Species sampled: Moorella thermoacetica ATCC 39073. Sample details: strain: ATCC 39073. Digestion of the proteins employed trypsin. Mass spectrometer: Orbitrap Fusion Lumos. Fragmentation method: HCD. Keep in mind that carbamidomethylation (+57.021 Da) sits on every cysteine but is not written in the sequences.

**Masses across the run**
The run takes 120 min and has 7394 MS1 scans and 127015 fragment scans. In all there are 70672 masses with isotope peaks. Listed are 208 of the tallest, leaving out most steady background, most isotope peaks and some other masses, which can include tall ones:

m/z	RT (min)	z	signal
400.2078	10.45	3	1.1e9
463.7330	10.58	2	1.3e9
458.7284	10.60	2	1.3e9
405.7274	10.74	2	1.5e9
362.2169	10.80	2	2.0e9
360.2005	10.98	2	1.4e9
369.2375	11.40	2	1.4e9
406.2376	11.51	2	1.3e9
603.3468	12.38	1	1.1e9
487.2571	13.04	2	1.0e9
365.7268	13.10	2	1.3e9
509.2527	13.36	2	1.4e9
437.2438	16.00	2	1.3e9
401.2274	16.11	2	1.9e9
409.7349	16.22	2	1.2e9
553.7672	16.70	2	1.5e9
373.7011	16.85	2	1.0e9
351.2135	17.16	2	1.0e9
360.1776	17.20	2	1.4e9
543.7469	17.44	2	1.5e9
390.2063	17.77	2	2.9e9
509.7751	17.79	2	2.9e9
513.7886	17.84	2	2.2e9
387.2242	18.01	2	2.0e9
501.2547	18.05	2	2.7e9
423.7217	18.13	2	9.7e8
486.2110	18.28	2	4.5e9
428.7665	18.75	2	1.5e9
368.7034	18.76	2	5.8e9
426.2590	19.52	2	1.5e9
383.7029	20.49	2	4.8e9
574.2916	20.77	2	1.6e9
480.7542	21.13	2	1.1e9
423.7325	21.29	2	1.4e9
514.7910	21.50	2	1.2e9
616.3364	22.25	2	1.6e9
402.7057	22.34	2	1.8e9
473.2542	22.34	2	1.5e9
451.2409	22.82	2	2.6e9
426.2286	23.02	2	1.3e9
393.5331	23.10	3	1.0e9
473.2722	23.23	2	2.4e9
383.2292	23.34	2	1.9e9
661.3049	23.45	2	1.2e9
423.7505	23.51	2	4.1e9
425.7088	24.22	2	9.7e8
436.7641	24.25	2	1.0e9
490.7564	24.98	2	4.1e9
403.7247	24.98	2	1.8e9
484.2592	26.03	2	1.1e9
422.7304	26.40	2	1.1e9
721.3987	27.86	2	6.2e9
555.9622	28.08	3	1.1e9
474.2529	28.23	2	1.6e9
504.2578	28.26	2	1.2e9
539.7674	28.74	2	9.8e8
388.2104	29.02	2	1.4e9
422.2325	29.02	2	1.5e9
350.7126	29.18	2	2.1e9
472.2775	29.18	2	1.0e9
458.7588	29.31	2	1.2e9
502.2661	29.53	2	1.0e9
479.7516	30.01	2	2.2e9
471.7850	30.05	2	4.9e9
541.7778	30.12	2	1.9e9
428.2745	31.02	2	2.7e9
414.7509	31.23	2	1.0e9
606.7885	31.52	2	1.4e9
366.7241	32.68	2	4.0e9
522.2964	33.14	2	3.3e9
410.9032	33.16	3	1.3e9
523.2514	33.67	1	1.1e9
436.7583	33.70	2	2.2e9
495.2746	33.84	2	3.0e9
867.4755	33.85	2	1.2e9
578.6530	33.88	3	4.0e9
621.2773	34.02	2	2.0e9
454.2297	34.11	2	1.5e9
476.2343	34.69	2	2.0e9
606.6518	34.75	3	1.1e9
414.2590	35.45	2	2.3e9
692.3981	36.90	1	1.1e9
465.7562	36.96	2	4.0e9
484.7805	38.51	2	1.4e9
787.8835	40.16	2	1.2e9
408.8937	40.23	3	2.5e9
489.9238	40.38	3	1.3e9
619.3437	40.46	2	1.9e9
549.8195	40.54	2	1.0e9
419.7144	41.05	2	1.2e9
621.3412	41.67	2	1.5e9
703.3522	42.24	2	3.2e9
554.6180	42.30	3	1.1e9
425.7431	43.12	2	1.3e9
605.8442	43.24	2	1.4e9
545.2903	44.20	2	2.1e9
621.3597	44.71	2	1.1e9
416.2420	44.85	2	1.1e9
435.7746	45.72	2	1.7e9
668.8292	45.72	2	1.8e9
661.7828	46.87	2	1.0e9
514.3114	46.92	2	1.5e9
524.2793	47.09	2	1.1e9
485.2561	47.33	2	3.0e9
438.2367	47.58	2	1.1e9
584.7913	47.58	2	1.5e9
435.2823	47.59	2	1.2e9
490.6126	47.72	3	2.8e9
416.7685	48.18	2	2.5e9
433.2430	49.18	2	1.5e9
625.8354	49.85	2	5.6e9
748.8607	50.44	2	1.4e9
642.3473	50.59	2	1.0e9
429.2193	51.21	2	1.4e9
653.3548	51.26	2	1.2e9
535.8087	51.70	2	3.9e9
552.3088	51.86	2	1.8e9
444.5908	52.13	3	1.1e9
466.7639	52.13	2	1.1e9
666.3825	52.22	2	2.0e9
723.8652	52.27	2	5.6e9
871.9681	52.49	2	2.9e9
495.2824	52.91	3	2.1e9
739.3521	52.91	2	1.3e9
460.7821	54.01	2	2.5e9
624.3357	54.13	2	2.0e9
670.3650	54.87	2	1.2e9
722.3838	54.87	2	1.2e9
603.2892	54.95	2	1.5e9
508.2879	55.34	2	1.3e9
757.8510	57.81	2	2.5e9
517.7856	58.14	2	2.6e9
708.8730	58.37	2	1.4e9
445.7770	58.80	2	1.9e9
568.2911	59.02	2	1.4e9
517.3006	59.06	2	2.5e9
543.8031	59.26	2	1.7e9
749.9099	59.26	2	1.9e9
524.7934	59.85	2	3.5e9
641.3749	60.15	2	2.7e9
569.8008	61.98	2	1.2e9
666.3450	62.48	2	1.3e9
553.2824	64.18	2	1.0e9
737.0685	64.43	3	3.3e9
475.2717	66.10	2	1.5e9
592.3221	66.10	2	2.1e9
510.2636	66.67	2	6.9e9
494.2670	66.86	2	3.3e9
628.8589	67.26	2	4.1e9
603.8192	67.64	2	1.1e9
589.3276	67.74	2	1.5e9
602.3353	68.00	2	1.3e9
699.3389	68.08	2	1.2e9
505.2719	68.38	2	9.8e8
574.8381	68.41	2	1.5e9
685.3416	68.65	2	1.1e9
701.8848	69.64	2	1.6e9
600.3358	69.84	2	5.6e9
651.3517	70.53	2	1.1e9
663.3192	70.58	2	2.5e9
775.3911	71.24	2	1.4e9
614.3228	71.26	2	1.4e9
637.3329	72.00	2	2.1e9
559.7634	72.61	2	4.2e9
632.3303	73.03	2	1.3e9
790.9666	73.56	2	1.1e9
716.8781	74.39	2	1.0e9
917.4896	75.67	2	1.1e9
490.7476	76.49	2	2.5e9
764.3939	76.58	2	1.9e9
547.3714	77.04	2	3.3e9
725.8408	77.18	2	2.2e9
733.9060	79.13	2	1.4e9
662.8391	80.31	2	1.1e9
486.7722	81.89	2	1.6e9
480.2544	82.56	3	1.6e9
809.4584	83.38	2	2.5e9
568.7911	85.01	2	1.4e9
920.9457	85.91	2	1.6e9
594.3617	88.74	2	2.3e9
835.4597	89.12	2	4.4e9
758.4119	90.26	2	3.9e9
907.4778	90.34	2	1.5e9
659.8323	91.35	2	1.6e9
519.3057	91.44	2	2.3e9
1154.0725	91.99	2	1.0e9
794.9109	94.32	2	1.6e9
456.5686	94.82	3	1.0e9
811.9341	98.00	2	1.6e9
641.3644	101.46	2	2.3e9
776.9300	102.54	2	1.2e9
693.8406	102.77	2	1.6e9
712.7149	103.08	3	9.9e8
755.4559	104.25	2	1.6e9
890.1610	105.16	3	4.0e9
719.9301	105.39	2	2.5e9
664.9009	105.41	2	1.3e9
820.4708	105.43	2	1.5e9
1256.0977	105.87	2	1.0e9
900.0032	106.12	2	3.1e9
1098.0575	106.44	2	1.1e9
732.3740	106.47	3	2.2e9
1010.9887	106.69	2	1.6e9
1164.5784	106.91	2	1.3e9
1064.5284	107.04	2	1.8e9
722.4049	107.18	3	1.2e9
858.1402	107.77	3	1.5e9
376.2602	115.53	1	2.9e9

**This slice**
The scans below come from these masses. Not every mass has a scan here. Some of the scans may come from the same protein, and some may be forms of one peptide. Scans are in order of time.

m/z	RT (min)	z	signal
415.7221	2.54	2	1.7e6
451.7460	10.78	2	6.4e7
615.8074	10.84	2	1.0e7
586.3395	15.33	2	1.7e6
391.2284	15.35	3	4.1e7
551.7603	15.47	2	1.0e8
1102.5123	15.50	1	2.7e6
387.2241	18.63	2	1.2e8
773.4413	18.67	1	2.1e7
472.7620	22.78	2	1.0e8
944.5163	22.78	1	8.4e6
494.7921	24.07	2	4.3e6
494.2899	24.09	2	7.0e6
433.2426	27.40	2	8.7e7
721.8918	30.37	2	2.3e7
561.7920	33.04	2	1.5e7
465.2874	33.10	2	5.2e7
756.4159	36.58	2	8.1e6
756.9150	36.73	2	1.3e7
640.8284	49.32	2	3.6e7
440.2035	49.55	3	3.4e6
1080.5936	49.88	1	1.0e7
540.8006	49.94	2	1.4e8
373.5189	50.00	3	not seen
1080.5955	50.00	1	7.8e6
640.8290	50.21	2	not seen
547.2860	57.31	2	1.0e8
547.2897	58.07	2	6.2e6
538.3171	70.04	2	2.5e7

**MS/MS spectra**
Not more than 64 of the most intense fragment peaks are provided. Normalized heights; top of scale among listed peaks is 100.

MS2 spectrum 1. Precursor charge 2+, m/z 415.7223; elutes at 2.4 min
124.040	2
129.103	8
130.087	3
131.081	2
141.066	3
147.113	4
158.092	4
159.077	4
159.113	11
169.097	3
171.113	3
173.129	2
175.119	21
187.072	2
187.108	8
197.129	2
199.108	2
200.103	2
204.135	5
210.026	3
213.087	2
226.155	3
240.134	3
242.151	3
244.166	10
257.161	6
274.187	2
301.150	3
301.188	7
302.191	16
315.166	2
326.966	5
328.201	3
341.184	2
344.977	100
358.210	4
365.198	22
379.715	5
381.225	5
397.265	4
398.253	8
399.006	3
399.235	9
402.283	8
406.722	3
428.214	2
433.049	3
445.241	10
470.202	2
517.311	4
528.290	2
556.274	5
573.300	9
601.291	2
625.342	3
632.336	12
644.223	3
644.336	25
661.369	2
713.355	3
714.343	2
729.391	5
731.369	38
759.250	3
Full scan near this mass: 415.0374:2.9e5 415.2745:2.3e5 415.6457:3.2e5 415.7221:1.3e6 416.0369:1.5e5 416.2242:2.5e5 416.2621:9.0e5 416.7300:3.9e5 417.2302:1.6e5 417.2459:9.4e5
What each peak is: 147.11 y1 +K; 244.17 y2 +P; 358.21 y3 +N; 445.24 y4 +S; 573.30 y5 +Q; 644.34 y6 +A; 731.37 y7 +S; 187.11 b2 +VS; 129.10 y1-H2O; 130.09 y1-NH3; 226.16 y2-H2O; 341.18 y3-NH3; 428.21 y4-NH3; 556.27 y5-NH3; 713.36 y7-H2O; 714.34 y7-NH3; 169.10 b2-H2O; 240.13 b3-H2O; 159.11 a2; 406.72 prec-H2O 2+
Sequence: VSAQSNPK
How sure: secure
Other candidates: none in contention
Protein: Stage V sporulation protein S (Moth_0952, Q2RJX1)

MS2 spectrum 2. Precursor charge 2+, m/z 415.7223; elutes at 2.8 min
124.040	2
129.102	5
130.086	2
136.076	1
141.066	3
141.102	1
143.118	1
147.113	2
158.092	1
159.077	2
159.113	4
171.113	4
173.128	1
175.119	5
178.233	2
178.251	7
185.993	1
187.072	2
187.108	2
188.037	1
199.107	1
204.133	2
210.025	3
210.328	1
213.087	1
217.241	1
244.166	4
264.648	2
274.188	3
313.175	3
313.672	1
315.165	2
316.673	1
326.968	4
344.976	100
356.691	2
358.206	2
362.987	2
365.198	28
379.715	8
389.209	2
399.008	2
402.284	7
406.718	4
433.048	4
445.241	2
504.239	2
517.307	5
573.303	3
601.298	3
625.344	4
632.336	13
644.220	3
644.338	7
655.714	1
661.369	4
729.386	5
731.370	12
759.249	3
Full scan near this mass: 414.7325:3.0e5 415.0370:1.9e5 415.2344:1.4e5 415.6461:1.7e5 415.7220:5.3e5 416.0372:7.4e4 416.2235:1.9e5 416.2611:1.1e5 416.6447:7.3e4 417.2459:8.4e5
Same precursor as scan 1 and at about the same time. The peaks in common include scan 1's b2, y1, y2, y3, y4, y5, y6 and y7.
What each peak is: 147.11 y1 +K; 244.17 y2 +P; 358.21 y3 +N; 445.24 y4 +S; 573.30 y5 +Q; 644.34 y6 +A; 731.37 y7 +S; 187.11 b2 +VS; 129.10 y1-H2O; 130.09 y1-NH3; 159.11 a2; 406.72 prec-H2O 2+
Sequence: VSAQSNPK
How sure: secure
Other candidates: none in contention
Protein: Stage V sporulation protein S (Moth_0952, Q2RJX1)

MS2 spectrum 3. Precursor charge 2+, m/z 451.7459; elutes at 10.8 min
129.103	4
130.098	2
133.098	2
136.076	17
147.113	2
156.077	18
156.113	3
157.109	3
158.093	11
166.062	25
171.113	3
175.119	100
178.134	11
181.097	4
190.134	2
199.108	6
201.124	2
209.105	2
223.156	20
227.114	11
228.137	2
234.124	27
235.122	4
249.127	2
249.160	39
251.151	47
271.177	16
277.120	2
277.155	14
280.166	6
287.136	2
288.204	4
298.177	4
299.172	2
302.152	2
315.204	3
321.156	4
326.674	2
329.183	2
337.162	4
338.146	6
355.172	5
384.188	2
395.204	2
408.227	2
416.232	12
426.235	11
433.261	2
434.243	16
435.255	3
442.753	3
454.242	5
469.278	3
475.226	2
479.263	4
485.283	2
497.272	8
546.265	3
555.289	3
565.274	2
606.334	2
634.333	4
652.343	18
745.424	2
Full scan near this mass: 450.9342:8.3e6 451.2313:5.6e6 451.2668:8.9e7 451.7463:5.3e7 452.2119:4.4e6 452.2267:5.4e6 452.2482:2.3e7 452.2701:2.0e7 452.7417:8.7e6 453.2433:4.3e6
What each peak is: 156.08 y1 +H; 227.11 y2 +A; 355.17 y3 +Q; 454.24 y4 +V; 555.29 y5 +T; 652.34 y6 +P; 326.67 y6 2+; 395.20 y7 2+ +H; 251.15 b2 +LH; 209.11 y2-H2O; 337.16 y3-H2O; 338.15 y3-NH3; 634.33 y6-H2O; 223.16 a2; 280.17 internal PTV-H2O; 298.18 internal PTV; 299.17 internal VQA; 329.18 internal TVQ; 426.24 internal PTVQ; 497.27 internal PTVQA
Sequence: LHPTVQAH
How sure: secure
Other candidates: none in contention
Protein: Large ribosomal subunit protein bL9 (rplI, Q2RM68)

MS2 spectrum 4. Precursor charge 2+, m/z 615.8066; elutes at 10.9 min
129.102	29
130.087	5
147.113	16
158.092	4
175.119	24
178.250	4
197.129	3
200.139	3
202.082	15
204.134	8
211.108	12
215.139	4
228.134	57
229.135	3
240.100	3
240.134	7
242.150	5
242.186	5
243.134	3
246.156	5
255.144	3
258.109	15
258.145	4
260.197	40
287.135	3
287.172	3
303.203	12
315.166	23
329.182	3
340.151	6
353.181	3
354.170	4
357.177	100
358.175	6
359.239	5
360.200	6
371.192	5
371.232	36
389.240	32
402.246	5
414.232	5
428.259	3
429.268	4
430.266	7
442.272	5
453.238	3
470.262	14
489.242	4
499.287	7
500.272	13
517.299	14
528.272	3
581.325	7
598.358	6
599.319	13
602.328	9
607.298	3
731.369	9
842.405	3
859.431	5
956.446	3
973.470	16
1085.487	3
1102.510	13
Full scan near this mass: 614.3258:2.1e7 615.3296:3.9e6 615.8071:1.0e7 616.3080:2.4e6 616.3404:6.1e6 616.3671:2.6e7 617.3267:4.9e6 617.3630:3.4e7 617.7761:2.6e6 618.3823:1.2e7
What each peak is: 175.12 y1 +R; 246.16 y2 +A; 360.20 y3 +N; 489.24 y4 +E; 602.33 y5 +L; 731.37 y6 +E; 859.43 y7 +Q; 973.47 y8 +N; 1102.51 y9 +E; 258.15 b2 +KE; 158.09 y1-NH3; 842.41 y7-NH3; 956.45 y8-NH3; 1085.49 y9-NH3; 240.13 b2-H2O; 607.30 prec-NH3 2+; 353.18 internal QEL-H2O; 357.18 internal LEN; 371.19 internal QEL
Sequence: KENQELENAR
How sure: secure
Other candidates: none in contention
Protein: Large ribosomal subunit protein bL9 (rplI, Q2RM68)

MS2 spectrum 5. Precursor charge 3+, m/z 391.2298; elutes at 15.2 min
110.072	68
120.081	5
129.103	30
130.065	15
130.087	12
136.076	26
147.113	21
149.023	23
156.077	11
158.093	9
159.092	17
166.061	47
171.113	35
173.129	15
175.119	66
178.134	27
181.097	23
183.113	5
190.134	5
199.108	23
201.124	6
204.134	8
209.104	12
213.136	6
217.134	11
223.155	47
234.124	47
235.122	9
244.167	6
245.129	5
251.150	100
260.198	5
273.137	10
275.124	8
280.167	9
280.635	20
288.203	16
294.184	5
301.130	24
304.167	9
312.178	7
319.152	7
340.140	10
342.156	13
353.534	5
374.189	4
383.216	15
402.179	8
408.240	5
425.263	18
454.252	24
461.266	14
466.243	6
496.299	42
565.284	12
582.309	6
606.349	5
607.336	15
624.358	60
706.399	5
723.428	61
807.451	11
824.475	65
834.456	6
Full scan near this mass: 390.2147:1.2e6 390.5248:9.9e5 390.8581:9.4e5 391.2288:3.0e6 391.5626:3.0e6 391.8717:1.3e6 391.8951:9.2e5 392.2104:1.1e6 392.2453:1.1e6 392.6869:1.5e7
Relative to scan 3, this peptide measures about 269.19 Da heavier. The peaks in common include that scan's b2. Moved by the same mass: that scan's y1 to 425.26 (y3 here), y2 to 496.30 (y4 here), y3 to 624.36 (y5 here), y4 to 723.43 (y6 here), y5 to 824.48 (y7 here).
What each peak is: 175.12 y1 +R; 288.20 y2 +L; 425.26 y3 +H; 213.14 y3 2+; 496.30 y4 +A; 624.36 y5 +Q; 723.43 y6 +V; 824.48 y7 +T; 461.27 y8 2+ +P; 353.53 y9 3+ +H; 251.15 b2 +LH; 158.09 y1-NH3; 408.24 y3-NH3; 607.34 y5-NH3; 304.17 y5-NH3 2+; 706.40 y6-NH3; 807.45 y7-NH3; 223.16 a2; 171.11 internal PT-CO; 173.13 internal TV-CO; 181.10 internal PT-H2O; 183.11 internal TV-H2O; 199.11 internal PT; 201.12 internal TV; 209.10 internal AH; 235.12 internal HP; 110.07 Imm-H
Sequence: LHPTVQAHLR
How sure: secure
Other candidates: none in contention
Protein: Large ribosomal subunit protein bL9 (rplI, Q2RM68)
Probably co-isolated: HYTWQAAHR [z=3] - 301.13 b2; 312.18 y2; 383.22 y3; 402.18 b3; 454.25 y4; 582.31 y5

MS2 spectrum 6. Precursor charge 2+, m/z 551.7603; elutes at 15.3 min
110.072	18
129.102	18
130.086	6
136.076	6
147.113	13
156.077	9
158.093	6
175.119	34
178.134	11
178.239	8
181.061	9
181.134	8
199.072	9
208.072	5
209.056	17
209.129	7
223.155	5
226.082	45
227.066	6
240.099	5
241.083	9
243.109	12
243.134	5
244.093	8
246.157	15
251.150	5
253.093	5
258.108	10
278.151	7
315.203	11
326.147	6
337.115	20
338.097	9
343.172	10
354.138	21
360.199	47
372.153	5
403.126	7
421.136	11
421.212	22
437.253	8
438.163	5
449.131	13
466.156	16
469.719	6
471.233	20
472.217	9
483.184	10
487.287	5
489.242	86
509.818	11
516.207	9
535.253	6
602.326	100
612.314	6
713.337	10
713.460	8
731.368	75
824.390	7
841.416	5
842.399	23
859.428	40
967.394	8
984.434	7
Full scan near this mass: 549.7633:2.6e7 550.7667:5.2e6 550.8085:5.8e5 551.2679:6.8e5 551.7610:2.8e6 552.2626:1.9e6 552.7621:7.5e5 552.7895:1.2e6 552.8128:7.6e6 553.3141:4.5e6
Compared with scan 4, the neutral mass is about 128.09 Da lighter. Shared peaks include that scan's y1, y2, y3, y4, y5, y6 and y7.
What each peak is: 175.12 y1 +R; 246.16 y2 +A; 360.20 y3 +N; 489.24 y4 +E; 602.33 y5 +L; 731.37 y6 +E; 859.43 y7 +Q; 244.09 b2 +EN; 372.15 b3 +Q; 158.09 y1-NH3; 343.17 y3-NH3; 471.23 y4-H2O; 472.22 y4-NH3; 841.42 y7-H2O; 842.40 y7-NH3; 421.21 y7-H2O 2+; 226.08 b2-H2O; 227.07 b2-NH3; 354.14 b3-H2O; 483.18 b4-H2O; 240.10 internal QE-H2O; 243.11 internal NQ; 243.13 internal EL; 258.11 internal QE
Sequence: ENQELENAR
How sure: secure
Other candidates: none in contention
Protein: Large ribosomal subunit protein bL9 (rplI, Q2RM68)

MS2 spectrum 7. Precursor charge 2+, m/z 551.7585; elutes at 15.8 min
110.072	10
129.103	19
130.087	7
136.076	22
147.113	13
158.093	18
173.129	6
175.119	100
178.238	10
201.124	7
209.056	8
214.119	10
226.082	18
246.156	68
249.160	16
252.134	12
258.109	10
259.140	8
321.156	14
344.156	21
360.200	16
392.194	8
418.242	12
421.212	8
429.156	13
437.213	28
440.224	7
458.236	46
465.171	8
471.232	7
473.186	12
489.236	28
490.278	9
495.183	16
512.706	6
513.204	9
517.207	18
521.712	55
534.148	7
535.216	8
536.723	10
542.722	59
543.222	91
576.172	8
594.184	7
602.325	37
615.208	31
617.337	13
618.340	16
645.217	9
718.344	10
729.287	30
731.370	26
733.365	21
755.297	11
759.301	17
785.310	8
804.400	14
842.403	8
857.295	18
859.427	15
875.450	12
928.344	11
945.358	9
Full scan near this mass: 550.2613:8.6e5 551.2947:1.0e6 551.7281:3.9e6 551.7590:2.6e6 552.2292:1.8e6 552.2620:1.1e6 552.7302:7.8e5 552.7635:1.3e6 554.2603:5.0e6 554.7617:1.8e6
Same precursor as scan 6 and at about the same time. Recurring here: that scan's y1, y2, y3, y4, y5, y6 and y7.
What each peak is: 175.12 y1 +R; 246.16 y2 +A; 360.20 y3 +N; 489.24 y4 +E; 602.33 y5 +L; 731.37 y6 +E; 859.43 y7 +Q; 158.09 y1-NH3; 471.23 y4-H2O; 842.40 y7-NH3; 421.21 y7-H2O 2+; 226.08 b2-H2O; 344.16 a3
Sequence: ENQELENAR
How sure: secure
Other candidates: none in contention
Protein: Large ribosomal subunit protein bL9 (rplI, Q2RM68)

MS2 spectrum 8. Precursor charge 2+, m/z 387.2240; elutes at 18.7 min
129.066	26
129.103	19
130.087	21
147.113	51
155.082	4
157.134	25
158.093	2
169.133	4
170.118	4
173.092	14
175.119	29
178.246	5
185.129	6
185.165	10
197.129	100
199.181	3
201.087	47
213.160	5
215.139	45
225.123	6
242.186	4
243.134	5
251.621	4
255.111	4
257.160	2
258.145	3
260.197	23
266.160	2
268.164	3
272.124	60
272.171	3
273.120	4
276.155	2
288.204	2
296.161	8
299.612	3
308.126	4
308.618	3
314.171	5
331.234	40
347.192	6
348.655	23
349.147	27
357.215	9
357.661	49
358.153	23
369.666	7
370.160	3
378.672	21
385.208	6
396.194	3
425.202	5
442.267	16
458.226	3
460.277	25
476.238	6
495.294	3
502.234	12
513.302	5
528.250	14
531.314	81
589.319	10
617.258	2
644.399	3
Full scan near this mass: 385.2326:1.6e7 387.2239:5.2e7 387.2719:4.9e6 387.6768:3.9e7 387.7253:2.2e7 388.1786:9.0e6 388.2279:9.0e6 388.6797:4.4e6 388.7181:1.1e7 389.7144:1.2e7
What each peak is: 147.11 y1 +K; 260.20 y2 +I; 331.23 y3 +A; 460.28 y4 +E; 531.31 y5 +A; 266.16 y5 2+; 644.40 y6 +I; 243.13 b2 +EI; 314.17 b3 +A; 129.10 y1-H2O; 130.09 y1-NH3; 242.19 y2-H2O; 442.27 y4-H2O; 513.30 y5-H2O; 225.12 b2-H2O; 296.16 b3-H2O; 425.20 b4-H2O; 215.14 a2; 272.12 internal AEA; 385.21 internal IAEA
Sequence: EIAEAIK
How sure: secure
Other candidates: none in contention
Protein: Large ribosomal subunit protein bL9 (rplI, Q2RM68)

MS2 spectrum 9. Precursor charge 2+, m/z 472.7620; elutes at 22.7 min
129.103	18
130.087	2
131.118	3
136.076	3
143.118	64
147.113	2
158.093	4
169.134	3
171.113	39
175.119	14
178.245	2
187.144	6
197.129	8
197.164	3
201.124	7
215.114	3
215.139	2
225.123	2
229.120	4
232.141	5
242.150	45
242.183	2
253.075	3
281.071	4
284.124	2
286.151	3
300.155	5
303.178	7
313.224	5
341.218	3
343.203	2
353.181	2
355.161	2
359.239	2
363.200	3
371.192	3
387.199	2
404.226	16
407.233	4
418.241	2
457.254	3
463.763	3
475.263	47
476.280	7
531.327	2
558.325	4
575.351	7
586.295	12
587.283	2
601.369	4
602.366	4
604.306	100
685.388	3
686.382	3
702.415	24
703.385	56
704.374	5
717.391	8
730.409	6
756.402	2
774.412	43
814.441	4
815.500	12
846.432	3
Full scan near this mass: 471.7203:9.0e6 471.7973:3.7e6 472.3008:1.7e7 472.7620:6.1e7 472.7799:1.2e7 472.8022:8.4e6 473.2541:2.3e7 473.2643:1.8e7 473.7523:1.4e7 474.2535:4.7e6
What each peak is: 175.12 y1 +R; 232.14 y2 +G; 303.18 y3 +A; 404.23 y4 +T; 475.26 y5 +A; 604.31 y6 +E; 774.41 y8 +AV; 171.11 b2 +GL; 242.15 b3 +A; 341.22 b4 +V; 158.09 y1-NH3; 215.11 y2-NH3; 286.15 y3-NH3; 387.20 y4-NH3; 457.25 y5-H2O; 586.30 y6-H2O; 587.28 y6-NH3; 756.40 y8-H2O; 143.12 a2; 313.22 a4; 300.16 internal AVE; 371.19 internal AVEA
Sequence: GLAVEATAGR
How sure: secure
Other candidates: none in contention
Protein: Large ribosomal subunit protein bL9 (rplI, Q2RM68)
Probably co-isolated: VEDALAATR [z=2] - 229.12 b2; 418.24 y4; 531.33 y5; 602.37 y6; 717.39 y7; 846.43 y8

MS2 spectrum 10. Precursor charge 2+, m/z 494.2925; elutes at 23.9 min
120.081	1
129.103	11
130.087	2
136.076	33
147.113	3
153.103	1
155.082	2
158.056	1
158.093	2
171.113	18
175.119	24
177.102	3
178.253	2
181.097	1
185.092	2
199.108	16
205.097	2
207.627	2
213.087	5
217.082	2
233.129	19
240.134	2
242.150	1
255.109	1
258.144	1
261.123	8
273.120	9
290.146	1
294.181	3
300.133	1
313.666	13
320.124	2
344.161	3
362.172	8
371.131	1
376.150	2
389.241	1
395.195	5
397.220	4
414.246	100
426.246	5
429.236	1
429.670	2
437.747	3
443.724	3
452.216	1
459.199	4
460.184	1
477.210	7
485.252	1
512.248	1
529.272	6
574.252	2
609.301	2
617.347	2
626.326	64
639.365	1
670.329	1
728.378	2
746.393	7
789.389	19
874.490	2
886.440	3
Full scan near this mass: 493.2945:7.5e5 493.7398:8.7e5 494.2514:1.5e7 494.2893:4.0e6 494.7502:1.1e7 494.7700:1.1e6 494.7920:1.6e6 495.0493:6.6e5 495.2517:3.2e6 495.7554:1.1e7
What each peak is: 147.11 y1 +K; 389.24 y3 +LE; 617.35 y5 +LD; 746.39 y6 +E; 874.49 y7 +K; 437.75 y7 2+; 129.10 y1-H2O; 130.09 y1-NH3; 258.14 y2-H2O; 728.38 y6-H2O; 429.24 y7-NH3 2+
Sequence: LKELDLEK
How sure: probable
Other candidates: none in contention
Protein: Large ribosomal subunit protein bL9 (rplI, Q2RM68)
Probably co-isolated: TPYPDPAAR [z=2] - 175.12 y1; 199.11 b2; 362.17 b3; 414.25 y4; 529.27 y5; 574.25 b5; 626.33 y6; 789.39 y7; 886.44 y8

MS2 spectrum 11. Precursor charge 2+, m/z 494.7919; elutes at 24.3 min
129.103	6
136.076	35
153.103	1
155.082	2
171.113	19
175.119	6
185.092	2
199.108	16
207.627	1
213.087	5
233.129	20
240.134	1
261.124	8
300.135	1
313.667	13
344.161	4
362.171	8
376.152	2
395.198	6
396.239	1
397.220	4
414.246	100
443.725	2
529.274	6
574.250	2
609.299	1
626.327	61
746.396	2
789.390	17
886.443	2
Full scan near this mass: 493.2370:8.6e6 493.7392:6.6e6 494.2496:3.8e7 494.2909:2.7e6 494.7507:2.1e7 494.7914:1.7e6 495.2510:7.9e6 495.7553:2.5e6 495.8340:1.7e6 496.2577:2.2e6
What each peak is: 746.40 y6; 129.10 y1-H2O
Sequence: LKELDLEK via the M+1 peak
How sure: uncertain
Other candidates: none in contention
Protein: Large ribosomal subunit protein bL9 (rplI, Q2RM68), if the peptide is right

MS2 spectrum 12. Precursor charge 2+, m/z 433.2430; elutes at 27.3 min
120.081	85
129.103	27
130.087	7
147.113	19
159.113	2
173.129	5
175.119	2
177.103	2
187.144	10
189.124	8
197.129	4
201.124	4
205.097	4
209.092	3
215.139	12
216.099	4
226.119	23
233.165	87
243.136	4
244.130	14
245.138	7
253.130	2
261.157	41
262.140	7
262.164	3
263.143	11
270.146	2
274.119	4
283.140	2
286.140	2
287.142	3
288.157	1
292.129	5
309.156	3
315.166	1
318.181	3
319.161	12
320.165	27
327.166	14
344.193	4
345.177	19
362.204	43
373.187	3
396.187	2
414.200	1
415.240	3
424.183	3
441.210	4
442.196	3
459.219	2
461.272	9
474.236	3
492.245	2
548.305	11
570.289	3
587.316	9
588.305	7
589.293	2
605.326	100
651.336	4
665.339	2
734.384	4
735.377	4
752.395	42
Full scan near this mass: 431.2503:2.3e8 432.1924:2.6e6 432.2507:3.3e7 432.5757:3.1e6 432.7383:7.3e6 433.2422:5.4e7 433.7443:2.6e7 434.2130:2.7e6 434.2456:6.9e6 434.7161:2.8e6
What each peak is: 147.11 y1 +K; 362.20 y3 +TN; 461.27 y4 +V; 548.31 y5 +S; 752.40 y7 +FG; 261.16 b2 +LF; 318.18 b3 +G; 605.33 b6 +SVT; 129.10 y1-H2O; 130.09 y1-NH3; 244.13 y2-NH3; 344.19 y3-H2O; 345.18 y3-NH3; 588.31 y6-NH3; 734.38 y7-H2O; 587.32 b6-H2O; 233.17 a2; 173.13 internal VT-CO; 177.10 internal FG-CO; 201.12 internal VT; 205.10 internal FG; 216.10 internal TN; 270.15 internal SVT-H2O; 274.12 internal FGS-H2O; 288.16 internal SVT; 292.13 internal FGS; 315.17 internal VTN; 120.08 Imm-F
Sequence: LFGSVTNK
How sure: secure
Other candidates: none in contention
Protein: Large ribosomal subunit protein bL9 (rplI, Q2RM68)

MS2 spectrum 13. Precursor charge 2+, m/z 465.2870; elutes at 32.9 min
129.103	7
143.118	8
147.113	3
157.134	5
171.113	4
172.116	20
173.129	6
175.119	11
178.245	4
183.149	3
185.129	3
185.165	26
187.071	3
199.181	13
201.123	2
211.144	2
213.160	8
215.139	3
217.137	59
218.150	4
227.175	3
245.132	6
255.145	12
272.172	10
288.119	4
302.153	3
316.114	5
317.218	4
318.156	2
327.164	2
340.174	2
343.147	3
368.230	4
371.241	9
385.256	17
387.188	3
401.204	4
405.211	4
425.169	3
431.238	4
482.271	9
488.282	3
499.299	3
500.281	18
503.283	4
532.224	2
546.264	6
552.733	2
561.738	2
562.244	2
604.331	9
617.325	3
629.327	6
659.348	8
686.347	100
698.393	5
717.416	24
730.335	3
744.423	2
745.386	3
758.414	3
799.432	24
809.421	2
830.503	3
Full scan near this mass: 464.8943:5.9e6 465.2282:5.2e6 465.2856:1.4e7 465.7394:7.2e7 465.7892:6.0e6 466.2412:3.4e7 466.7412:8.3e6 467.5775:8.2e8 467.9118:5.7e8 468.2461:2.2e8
What each peak is: 147.11 y1 +K; 218.15 y2 +A; 317.22 y3 +V; 503.28 y5 +AD; 604.33 y6 +T; 717.42 y7 +L; 830.50 y8 +I; 213.16 b2 +VI; 129.10 y1-H2O; 201.12 y2-NH3; 185.17 a2
Sequence: VILTADVAK
How sure: secure
Other candidates: none in contention
Protein: Large ribosomal subunit protein bL9 (rplI, Q2RM68)
Probably co-isolated: MLGEEVPR [z=2] - 175.12 y1; 245.13 b2; 272.17 y2; 302.15 b3; 371.24 y3; 500.28 y4; 629.33 y5; 686.35 y6; 799.43 y7

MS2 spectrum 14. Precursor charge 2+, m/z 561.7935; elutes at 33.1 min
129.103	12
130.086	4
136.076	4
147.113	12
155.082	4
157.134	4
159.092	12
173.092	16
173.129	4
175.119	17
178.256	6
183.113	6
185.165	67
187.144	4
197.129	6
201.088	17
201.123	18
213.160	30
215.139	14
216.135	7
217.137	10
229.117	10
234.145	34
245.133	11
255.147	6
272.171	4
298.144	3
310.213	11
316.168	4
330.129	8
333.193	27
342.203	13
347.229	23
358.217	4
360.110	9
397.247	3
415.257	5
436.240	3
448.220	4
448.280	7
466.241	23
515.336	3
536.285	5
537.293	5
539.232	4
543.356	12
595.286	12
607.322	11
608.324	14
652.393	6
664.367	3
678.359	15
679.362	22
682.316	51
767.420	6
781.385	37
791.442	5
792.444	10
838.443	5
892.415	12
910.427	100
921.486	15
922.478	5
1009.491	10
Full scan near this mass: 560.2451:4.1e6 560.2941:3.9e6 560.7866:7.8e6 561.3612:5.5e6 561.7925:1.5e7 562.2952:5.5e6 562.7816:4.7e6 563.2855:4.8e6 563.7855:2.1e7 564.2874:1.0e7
What each peak is: 175.12 y1 +R; 466.24 y4 +GYA; 595.29 y5 +E; 298.14 y5 2+; 682.32 y6 +S; 781.39 y7 +V; 910.43 y8 +E; 1009.49 y9 +V; 213.16 b2 +LV; 342.20 b3 +E; 892.42 y8-H2O; 185.17 a2; 201.12 internal VE-CO; 229.12 internal VE; 136.08 Imm-Y
Sequence: LVEVSEGYAR
How sure: secure
Other candidates: none in contention
Protein: Large ribosomal subunit protein bL9 (rplI, Q2RM68)

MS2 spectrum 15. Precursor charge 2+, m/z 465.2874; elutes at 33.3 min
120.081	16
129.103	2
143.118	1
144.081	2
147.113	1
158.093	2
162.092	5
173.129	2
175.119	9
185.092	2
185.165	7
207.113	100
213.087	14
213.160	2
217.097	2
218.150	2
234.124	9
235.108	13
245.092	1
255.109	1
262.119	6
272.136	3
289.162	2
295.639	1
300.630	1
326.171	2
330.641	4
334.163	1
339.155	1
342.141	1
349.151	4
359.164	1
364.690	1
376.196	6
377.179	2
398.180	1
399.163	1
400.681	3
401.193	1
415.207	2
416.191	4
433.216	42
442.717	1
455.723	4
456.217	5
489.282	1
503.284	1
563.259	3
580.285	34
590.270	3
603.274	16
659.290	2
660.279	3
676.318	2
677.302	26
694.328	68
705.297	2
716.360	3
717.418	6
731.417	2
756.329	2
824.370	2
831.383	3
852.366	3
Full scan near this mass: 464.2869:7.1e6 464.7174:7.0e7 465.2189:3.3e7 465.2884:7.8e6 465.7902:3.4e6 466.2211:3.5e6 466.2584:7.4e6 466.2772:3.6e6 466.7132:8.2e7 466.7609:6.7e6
Same precursor as scan 13 and at about the same time. Recurring here: scan 13's b2, y1, y2, y5 and y7.
What each peak is: 147.11 y1 +K; 218.15 y2 +A; 503.28 y5 +ADV; 717.42 y7 +LT; 213.16 b2 +VI; 129.10 y1-H2O; 185.17 a2
Sequence: VILTADVAK
How sure: probable
Other candidates: none in contention
Protein: Large ribosomal subunit protein bL9 (rplI, Q2RM68)
Probably co-isolated: SFNFGSNR [z=2] - 175.12 y1; 235.11 b2; 289.16 y2; 349.15 b3; 376.20 y3; 433.22 y4; 580.29 y5; 694.33 y6

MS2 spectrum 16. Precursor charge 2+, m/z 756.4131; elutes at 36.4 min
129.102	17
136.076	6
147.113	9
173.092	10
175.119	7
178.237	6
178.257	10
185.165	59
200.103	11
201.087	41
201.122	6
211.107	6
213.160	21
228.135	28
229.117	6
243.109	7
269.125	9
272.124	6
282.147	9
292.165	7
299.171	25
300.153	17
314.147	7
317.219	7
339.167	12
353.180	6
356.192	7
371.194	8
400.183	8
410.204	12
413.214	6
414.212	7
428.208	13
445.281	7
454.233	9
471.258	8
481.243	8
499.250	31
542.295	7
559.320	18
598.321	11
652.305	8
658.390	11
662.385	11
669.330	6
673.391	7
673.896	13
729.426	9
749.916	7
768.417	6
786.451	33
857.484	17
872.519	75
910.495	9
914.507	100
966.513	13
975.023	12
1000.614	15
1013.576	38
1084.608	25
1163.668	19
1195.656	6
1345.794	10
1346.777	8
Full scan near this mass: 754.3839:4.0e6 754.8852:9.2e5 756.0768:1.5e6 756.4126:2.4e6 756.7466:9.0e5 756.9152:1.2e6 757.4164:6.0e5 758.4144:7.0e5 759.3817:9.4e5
What each peak is: 147.11 y1 +K; 317.22 y3 +AV; 445.28 y4 +Q; 559.32 y5 +N; 658.39 y6 +V; 729.43 y7 +A; 786.45 y8 +G; 857.48 y9 +A; 914.51 y10 +G; 1013.58 y11 +V; 1084.61 y12 +A; 201.09 b2 +AE; 300.15 b3 +V; 428.21 b4 +Q; 499.25 b5 +A; 598.32 b6 +V; 129.10 y1-H2O; 542.30 y5-NH3; 1195.66 y13-NH3; 282.15 b3-H2O; 410.20 b4-H2O; 481.24 b5-H2O; 173.09 a2; 471.26 a5; 200.10 internal QA; 201.12 internal EV-CO; 211.11 internal EV-H2O; 228.14 internal VQ; 229.12 internal EV; 243.11 internal NQ; 299.17 internal VQA; 314.15 internal NQA; 356.19 internal QAVG; 413.21 internal AVNQ
Sequence: AEVQAVGAGAVNQAVK
How sure: secure
Other candidates: none in contention
Protein: Stage V sporulation protein S (Moth_0952, Q2RJX1)

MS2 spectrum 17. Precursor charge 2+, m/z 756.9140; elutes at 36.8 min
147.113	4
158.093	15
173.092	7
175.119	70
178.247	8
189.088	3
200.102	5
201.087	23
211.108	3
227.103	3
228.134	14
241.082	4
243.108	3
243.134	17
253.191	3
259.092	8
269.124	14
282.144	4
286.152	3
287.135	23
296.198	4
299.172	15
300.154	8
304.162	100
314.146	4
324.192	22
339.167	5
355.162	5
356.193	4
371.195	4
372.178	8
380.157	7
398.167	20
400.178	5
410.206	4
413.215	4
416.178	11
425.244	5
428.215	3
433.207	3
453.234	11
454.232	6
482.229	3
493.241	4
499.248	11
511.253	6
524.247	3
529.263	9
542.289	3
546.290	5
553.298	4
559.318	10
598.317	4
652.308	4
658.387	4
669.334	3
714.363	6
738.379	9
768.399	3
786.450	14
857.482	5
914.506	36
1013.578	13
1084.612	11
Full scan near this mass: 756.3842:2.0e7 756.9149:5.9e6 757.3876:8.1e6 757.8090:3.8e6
What each peak is: 147.11 y1 +K; 559.32 y5; 658.39 y6 +V; 786.45 y8 +GA; 857.48 y9 +A; 914.51 y10 +G; 1013.58 y11 +V; 1084.61 y12 +A; 201.09 b2 +AE; 300.15 b3 +V; 428.22 b4 +Q; 499.25 b5 +A; 598.32 b6 +V; 542.29 y5-NH3; 282.14 b3-H2O; 410.21 b4-H2O; 482.23 b5-NH3; 173.09 a2; 200.10 internal AGA; 228.13 internal AVG; 299.17 internal VQA; 314.15 internal NQA; 356.19 internal QAVG; 413.22 internal AVNQ
Sequence: AEVQAVGAGAVNQAVK via the M+1 peak
How sure: secure
Other candidates: none in contention
Protein: Stage V sporulation protein S (Moth_0952, Q2RJX1)

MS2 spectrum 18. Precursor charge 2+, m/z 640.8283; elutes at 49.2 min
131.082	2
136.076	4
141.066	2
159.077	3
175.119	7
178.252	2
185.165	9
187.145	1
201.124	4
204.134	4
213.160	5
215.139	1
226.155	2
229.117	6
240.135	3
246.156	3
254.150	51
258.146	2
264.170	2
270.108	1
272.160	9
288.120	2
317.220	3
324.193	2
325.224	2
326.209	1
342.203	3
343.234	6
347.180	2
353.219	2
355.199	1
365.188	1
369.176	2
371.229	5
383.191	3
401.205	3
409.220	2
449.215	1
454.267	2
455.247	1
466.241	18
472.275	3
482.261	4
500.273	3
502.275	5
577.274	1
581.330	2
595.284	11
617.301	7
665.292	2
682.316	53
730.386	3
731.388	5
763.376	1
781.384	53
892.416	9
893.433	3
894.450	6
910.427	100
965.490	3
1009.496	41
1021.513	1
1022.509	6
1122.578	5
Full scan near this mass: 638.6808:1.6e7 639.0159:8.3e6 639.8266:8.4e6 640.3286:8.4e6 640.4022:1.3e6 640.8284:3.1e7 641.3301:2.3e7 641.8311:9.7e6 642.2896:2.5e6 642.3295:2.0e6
Against scan 14, this peptide measures about 158.07 Da heavier. Shared peaks include scan 14's y1, y4, y5, y6, y7, y8 and y9. Moved by the same mass: that scan's b2 to 371.23 (b4 here), b3 to 500.27 (b5 here).
What each peak is: 175.12 y1 +R; 246.16 y2 +A; 409.22 y3 +Y; 466.24 y4 +G; 595.28 y5 +E; 682.32 y6 +S; 781.38 y7 +V; 910.43 y8 +E; 1009.50 y9 +V; 1122.58 y10 +L; 159.08 b2 +GT; 272.16 b3 +L; 371.23 b4 +V; 500.27 b5 +E; 449.22 y4-NH3; 577.27 y5-H2O; 665.29 y6-NH3; 763.38 y7-H2O; 892.42 y8-H2O; 141.07 b2-H2O; 254.15 b3-H2O; 353.22 b4-H2O; 482.26 b5-H2O; 581.33 b6-H2O; 131.08 a2; 343.23 a4; 472.28 a5; 185.17 internal LV-CO; 187.15 internal TL-CO; 201.12 internal VE-CO; 213.16 internal LV; 215.14 internal TL; 229.12 internal VE; 324.19 internal LVE-H2O; 342.20 internal LVE; 136.08 Imm-Y
Sequence: GTLVEVSEGYAR
How sure: secure
Other candidates: none in contention
Protein: Large ribosomal subunit protein bL9 (rplI, Q2RM68)
Probably co-isolated: GSIGAYLDANAAR [z=2] - 258.15 b3; 502.28 y5; 617.30 y6; 730.39 y7; 1021.51 y10

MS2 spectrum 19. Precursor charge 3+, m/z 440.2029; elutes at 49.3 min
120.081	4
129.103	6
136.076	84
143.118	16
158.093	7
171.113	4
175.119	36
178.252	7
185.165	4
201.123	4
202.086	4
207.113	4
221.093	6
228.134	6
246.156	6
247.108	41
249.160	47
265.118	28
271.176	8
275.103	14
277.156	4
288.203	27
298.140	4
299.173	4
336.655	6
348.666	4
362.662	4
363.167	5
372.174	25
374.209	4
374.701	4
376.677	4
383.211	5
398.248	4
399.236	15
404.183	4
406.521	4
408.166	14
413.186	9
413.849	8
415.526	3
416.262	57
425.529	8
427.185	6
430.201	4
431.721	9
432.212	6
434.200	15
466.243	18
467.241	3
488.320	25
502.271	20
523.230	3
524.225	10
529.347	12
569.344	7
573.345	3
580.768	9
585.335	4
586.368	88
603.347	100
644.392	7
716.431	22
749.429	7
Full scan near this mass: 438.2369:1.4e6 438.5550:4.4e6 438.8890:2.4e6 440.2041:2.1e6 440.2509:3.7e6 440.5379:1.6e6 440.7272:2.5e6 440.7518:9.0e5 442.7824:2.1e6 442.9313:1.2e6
What each peak is: 175.12 y1 +R; 246.16 y2 +A; 466.24 y4 +GY; 524.23 y9 2+; 580.77 y10 2+ +L; 158.09 y1-NH3; 434.20 prec-H2O 3+; 136.08 Imm-Y
Sequence: GTLVEVSEGYAR plus a calcium ion in place of two protons (+37.947 Da), site not determined
How sure: uncertain
Other candidates: none in contention
Protein: Large ribosomal subunit protein bL9 (rplI, Q2RM68), if the peptide is right

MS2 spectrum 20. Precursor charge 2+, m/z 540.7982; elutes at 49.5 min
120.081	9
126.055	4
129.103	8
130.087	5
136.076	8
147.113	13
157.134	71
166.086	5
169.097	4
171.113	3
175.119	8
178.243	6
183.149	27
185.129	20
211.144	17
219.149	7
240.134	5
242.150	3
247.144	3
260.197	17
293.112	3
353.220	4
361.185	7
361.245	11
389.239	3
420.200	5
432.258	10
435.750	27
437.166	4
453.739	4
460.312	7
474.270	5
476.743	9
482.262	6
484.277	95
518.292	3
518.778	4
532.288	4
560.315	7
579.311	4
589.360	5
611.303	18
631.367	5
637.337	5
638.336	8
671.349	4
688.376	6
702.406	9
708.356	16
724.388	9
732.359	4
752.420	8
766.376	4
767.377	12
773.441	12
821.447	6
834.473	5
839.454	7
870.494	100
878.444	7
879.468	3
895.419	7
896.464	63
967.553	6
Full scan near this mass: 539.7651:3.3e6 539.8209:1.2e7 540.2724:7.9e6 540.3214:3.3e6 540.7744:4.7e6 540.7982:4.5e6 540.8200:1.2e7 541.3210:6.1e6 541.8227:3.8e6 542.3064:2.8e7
What each peak is: 147.11 y1 +K; 260.20 y2 +L; 361.25 y3 +T; 460.31 y4 +V; 589.36 y5 +E; 752.42 y6 +Y; 839.45 y7 +S; 185.13 b2 +AL; 242.15 b3 +G; 129.10 y1-H2O; 130.09 y1-NH3; 821.45 y7-H2O; 157.13 a2; 532.29 prec-NH3 2+; 437.17 internal GSYE; 136.08 Imm-Y
Sequence: ALGSYEVTLK
How sure: probable
Other candidates: none in contention
Protein: Large ribosomal subunit protein bL9 (rplI, Q2RM68)
Probably co-isolated: IPPAALEEIK [z=2] - 211.14 b2; 389.24 y3; 631.37 y5; 702.41 y6; 773.44 y7; 870.49 y8; 967.55 y9

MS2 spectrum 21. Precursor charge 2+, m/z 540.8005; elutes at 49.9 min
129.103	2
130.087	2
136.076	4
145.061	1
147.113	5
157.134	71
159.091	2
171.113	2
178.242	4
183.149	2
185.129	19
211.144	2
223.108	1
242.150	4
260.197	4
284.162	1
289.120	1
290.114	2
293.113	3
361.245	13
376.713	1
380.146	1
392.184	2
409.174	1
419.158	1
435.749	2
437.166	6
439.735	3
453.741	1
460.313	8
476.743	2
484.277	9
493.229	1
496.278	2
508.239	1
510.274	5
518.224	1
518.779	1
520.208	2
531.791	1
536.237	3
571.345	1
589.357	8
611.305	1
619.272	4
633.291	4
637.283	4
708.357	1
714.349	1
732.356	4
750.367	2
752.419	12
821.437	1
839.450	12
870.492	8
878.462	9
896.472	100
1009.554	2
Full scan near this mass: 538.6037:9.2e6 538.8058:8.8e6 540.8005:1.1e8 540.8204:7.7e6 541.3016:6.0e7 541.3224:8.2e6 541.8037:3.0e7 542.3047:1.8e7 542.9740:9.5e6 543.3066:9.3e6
Same precursor as scan 20 and at about the same time. The peaks in common include scan 20's b3, y1, y2, y3, y4, y5, y6 and y7.
What each peak is: 147.11 y1 +K; 260.20 y2 +L; 361.25 y3 +T; 460.31 y4 +V; 589.36 y5 +E; 752.42 y6 +Y; 376.71 y6 2+; 839.45 y7 +S; 896.47 y8 +G; 1009.55 y9 +L; 185.13 b2 +AL; 242.15 b3 +G; 129.10 y1-H2O; 130.09 y1-NH3; 571.35 y5-H2O; 821.44 y7-H2O; 878.46 y8-H2O; 439.74 y8-H2O 2+; 496.28 y9-H2O 2+; 157.13 a2; 531.79 prec-H2O 2+; 145.06 internal GS; 171.11 internal LG; 293.11 internal YE; 380.15 internal SYE; 392.18 internal YEV; 437.17 internal GSYE; 493.23 internal YEVT; 136.08 Imm-Y
Sequence: ALGSYEVTLK
How sure: secure
Other candidates: none in contention
Protein: Large ribosomal subunit protein bL9 (rplI, Q2RM68)

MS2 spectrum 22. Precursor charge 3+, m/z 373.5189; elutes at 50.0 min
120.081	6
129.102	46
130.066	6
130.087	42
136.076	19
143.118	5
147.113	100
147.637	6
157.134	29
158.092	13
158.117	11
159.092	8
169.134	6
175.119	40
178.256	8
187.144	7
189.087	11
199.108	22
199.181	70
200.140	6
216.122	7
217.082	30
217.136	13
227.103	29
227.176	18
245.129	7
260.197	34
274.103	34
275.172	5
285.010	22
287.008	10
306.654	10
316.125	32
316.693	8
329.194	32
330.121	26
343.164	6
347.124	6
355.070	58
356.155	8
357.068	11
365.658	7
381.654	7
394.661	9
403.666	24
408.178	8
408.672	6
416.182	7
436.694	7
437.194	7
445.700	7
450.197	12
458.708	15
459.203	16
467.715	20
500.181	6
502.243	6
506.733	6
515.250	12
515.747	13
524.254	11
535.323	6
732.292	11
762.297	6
What each peak is: 147.11 y1 +K; 260.20 y2 +L; 467.72 y8 2+; 524.25 y9 2+ +L; 129.10 y1-H2O; 130.09 y1-NH3; 458.71 y8-H2O 2+; 459.20 y8-NH3 2+; 515.25 y9-H2O 2+; 515.75 y9-NH3 2+; 157.13 a2; 136.08 Imm-Y
Sequence: ALGSYEVTLK plus a calcium ion in place of two protons (+37.947 Da), site not determined
How sure: uncertain
Other candidates: none in contention
Protein: Large ribosomal subunit protein bL9 (rplI, Q2RM68), if the peptide is right

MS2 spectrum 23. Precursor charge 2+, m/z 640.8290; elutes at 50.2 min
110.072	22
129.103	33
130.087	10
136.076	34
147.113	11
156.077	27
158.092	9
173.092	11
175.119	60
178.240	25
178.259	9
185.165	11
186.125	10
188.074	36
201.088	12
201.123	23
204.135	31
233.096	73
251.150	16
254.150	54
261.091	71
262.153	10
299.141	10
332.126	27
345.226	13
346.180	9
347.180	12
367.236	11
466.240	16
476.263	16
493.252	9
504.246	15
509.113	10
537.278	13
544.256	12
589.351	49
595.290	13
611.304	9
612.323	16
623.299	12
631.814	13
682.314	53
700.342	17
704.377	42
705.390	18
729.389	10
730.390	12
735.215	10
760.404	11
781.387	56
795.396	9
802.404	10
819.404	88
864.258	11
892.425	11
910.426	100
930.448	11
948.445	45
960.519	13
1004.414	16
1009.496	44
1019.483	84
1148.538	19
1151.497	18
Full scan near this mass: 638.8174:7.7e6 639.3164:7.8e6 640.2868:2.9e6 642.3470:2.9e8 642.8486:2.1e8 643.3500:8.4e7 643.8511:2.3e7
Same precursor as scan 18. Shared peaks include that scan's y1, y4, y5, y6, y7, y8 and y9.
What each peak is: 175.12 y1 +R; 466.24 y4 +GYA; 595.29 y5 +E; 682.31 y6 +S; 781.39 y7 +V; 910.43 y8 +E; 1009.50 y9 +V; 612.32 y11 2+ +TL; 158.09 y1-NH3; 892.43 y8-H2O; 254.15 b3-H2O; 631.81 prec-H2O 2+; 136.08 Imm-Y
Sequence: GTLVEVSEGYAR
How sure: secure
Other candidates: none in contention
Protein: Large ribosomal subunit protein bL9 (rplI, Q2RM68)

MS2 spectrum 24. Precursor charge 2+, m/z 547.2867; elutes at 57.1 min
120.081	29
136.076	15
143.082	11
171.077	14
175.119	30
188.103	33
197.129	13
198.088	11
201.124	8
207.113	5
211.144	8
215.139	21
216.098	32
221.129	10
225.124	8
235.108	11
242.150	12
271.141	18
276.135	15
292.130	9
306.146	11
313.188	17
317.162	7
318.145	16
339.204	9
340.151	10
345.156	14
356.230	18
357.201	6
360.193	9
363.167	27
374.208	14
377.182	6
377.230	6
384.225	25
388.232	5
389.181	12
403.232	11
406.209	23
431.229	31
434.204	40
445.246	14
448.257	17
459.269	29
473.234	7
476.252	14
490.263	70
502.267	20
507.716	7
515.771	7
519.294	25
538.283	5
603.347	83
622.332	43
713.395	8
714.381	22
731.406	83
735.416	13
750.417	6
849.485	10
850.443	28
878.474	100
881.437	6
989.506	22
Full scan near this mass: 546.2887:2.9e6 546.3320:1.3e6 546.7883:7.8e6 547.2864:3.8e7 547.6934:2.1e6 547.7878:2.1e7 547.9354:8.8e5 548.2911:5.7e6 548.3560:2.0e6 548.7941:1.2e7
What each peak is: 175.12 y1 +R; 403.23 y3 +LD; 490.26 y4 +S; 603.35 y5 +I; 731.41 y6 +Q; 878.47 y7 +F; 216.10 b2 +NT; 363.17 b3 +F; 473.23 y4-NH3; 713.40 y6-H2O; 714.38 y6-NH3; 357.20 y6-H2O 2+; 431.23 y7-NH3 2+; 198.09 b2-H2O; 345.16 b3-H2O; 188.10 a2; 538.28 prec-H2O 2+; 201.12 internal IS; 242.15 internal QI; 276.14 internal FQ; 377.18 internal TFQ; 476.25 internal FQIS; 120.08 Imm-F
Sequence: NTFQISLDR
How sure: secure
Other candidates: none in contention
Protein: Large ribosomal subunit protein bL9 (rplI, Q2RM68)

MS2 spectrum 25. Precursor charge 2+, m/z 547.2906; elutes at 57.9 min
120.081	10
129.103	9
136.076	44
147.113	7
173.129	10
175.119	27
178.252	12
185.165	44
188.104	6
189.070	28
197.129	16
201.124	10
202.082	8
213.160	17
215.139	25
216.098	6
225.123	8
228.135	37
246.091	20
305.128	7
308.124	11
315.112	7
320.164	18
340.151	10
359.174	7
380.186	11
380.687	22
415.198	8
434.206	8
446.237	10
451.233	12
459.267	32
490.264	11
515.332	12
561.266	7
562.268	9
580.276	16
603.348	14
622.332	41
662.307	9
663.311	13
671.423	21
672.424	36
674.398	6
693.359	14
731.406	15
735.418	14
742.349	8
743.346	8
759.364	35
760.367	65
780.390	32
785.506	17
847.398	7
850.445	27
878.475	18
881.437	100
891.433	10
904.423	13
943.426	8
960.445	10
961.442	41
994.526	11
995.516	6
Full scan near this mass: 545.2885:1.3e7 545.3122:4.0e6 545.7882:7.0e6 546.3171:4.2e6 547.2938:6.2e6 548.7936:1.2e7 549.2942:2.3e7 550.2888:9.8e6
What each peak is: 175.12 y1 +R; 459.27 y4 +ANV; 622.33 y5 +Y; 735.42 y6 +L; 850.45 y7 +D; 225.12 b2-H2O; 340.15 b3-H2O; 215.14 a2; 136.08 Imm-Y
Sequence: ELDLYANVR via the M+1 peak
How sure: probable
Other candidates: none in contention
Protein: Isocitrate dehydrogenase (NADP) (Moth_0993, Q2RJT1)

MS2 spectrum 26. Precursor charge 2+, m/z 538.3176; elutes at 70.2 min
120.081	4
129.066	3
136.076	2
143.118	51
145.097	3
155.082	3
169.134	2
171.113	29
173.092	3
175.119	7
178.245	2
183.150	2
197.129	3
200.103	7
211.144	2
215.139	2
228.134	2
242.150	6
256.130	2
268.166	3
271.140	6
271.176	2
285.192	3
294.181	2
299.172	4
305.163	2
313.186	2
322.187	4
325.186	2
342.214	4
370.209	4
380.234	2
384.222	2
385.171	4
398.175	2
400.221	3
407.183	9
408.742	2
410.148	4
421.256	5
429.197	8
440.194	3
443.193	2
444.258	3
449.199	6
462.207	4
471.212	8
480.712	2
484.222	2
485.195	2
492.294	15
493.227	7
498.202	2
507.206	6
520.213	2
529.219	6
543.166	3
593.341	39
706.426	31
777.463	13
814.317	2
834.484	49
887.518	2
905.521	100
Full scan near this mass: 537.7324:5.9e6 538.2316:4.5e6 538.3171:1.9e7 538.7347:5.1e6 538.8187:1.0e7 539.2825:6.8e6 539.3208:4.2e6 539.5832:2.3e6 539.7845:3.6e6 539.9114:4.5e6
What each peak is: 175.12 y1 +R; 322.19 y2 +F; 421.26 y3 +V; 492.29 y4 +A; 593.34 y5 +T; 706.43 y6 +L; 777.46 y7 +A; 834.48 y8 +G; 905.52 y9 +A; 171.11 b2 +AV; 242.15 b3 +A; 299.17 b4 +G; 370.21 b5 +A; 305.16 y2-NH3; 380.23 y7-H2O 2+; 408.74 y8-H2O 2+; 887.52 y9-H2O; 444.26 y9-H2O 2+; 143.12 a2; 271.18 a4; 342.21 a5; 129.07 internal AG; 145.10 internal TA-CO; 155.08 internal TA-H2O; 173.09 internal TA; 197.13 internal LT-H2O; 200.10 internal AGA; 215.14 internal LT; 228.13 internal VAG; 313.19 internal AGAL; 120.08 Imm-F
Sequence: AVAGALTAVFR
How sure: secure
Other candidates: none in contention
Protein: Stage V sporulation protein S (Moth_0952, Q2RJX1)

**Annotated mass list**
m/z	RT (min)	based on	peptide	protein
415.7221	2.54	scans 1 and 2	VSAQSNPK	Stage V sporulation protein S (Q2RJX1)
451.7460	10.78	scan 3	LHPTVQAH	rplI
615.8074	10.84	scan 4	KENQELENAR	rplI
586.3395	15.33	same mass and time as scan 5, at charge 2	LHPTVQAHLR	rplI
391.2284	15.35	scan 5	LHPTVQAHLR	rplI
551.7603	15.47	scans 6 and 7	ENQELENAR	rplI
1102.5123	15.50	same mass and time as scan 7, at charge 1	ENQELENAR	rplI
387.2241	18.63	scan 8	EIAEAIK	rplI
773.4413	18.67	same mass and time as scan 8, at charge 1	EIAEAIK	rplI
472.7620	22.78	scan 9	GLAVEATAGR	rplI
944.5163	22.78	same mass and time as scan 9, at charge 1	GLAVEATAGR	rplI
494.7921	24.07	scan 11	LKELDLEK via the M+1 peak (uncertain)	rplI, if the peptide is right
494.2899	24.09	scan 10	LKELDLEK	rplI
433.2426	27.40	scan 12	LFGSVTNK	rplI
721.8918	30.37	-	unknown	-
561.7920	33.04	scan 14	LVEVSEGYAR	rplI
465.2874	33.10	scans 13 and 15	VILTADVAK	rplI
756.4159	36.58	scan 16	AEVQAVGAGAVNQAVK	Stage V sporulation protein S (Q2RJX1)
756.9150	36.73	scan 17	AEVQAVGAGAVNQAVK via the M+1 peak	Stage V sporulation protein S (Q2RJX1)
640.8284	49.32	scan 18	GTLVEVSEGYAR	rplI
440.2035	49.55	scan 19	GTLVEVSEGYAR plus a calcium ion in place of two protons (+37.947 Da), site not determined (only a guess)	rplI, if the peptide is right
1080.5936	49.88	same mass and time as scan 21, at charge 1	ALGSYEVTLK	rplI
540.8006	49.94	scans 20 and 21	ALGSYEVTLK	rplI
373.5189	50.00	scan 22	ALGSYEVTLK plus a calcium ion in place of two protons (+37.947 Da), site not determined (only a guess)	rplI, if the peptide is right
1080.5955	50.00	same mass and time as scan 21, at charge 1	ALGSYEVTLK	rplI
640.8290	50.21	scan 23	GTLVEVSEGYAR	rplI
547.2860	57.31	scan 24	NTFQISLDR	rplI
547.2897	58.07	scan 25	ELDLYANVR via the M+1 peak	Isocitrate dehydrogenase (NADP) (Q2RJT1)
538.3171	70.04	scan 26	AVAGALTAVFR	Stage V sporulation protein S (Q2RJX1)

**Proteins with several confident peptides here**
- Scans 1, 2, 16, 17 and 26: 3 peptides of Stage V sporulation protein S (Moth_0952, Q2RJX1). These scans cover residues 6-24 and 29-44 of its 86 residues.
- Scans 3, 4, 5, 6, 7, 8, 9, 10, 12, 13, 14, 15, 18, 20, 21, 23 and 24: 13 peptides of Large ribosomal subunit protein bL9 (rplI, Q2RM68). These scans cover residues 3-11, 16-27, 34-51, 57-66, 89-112 and 123-142 of its 150 residues. Scans 11, 19 and 22 may belong here too.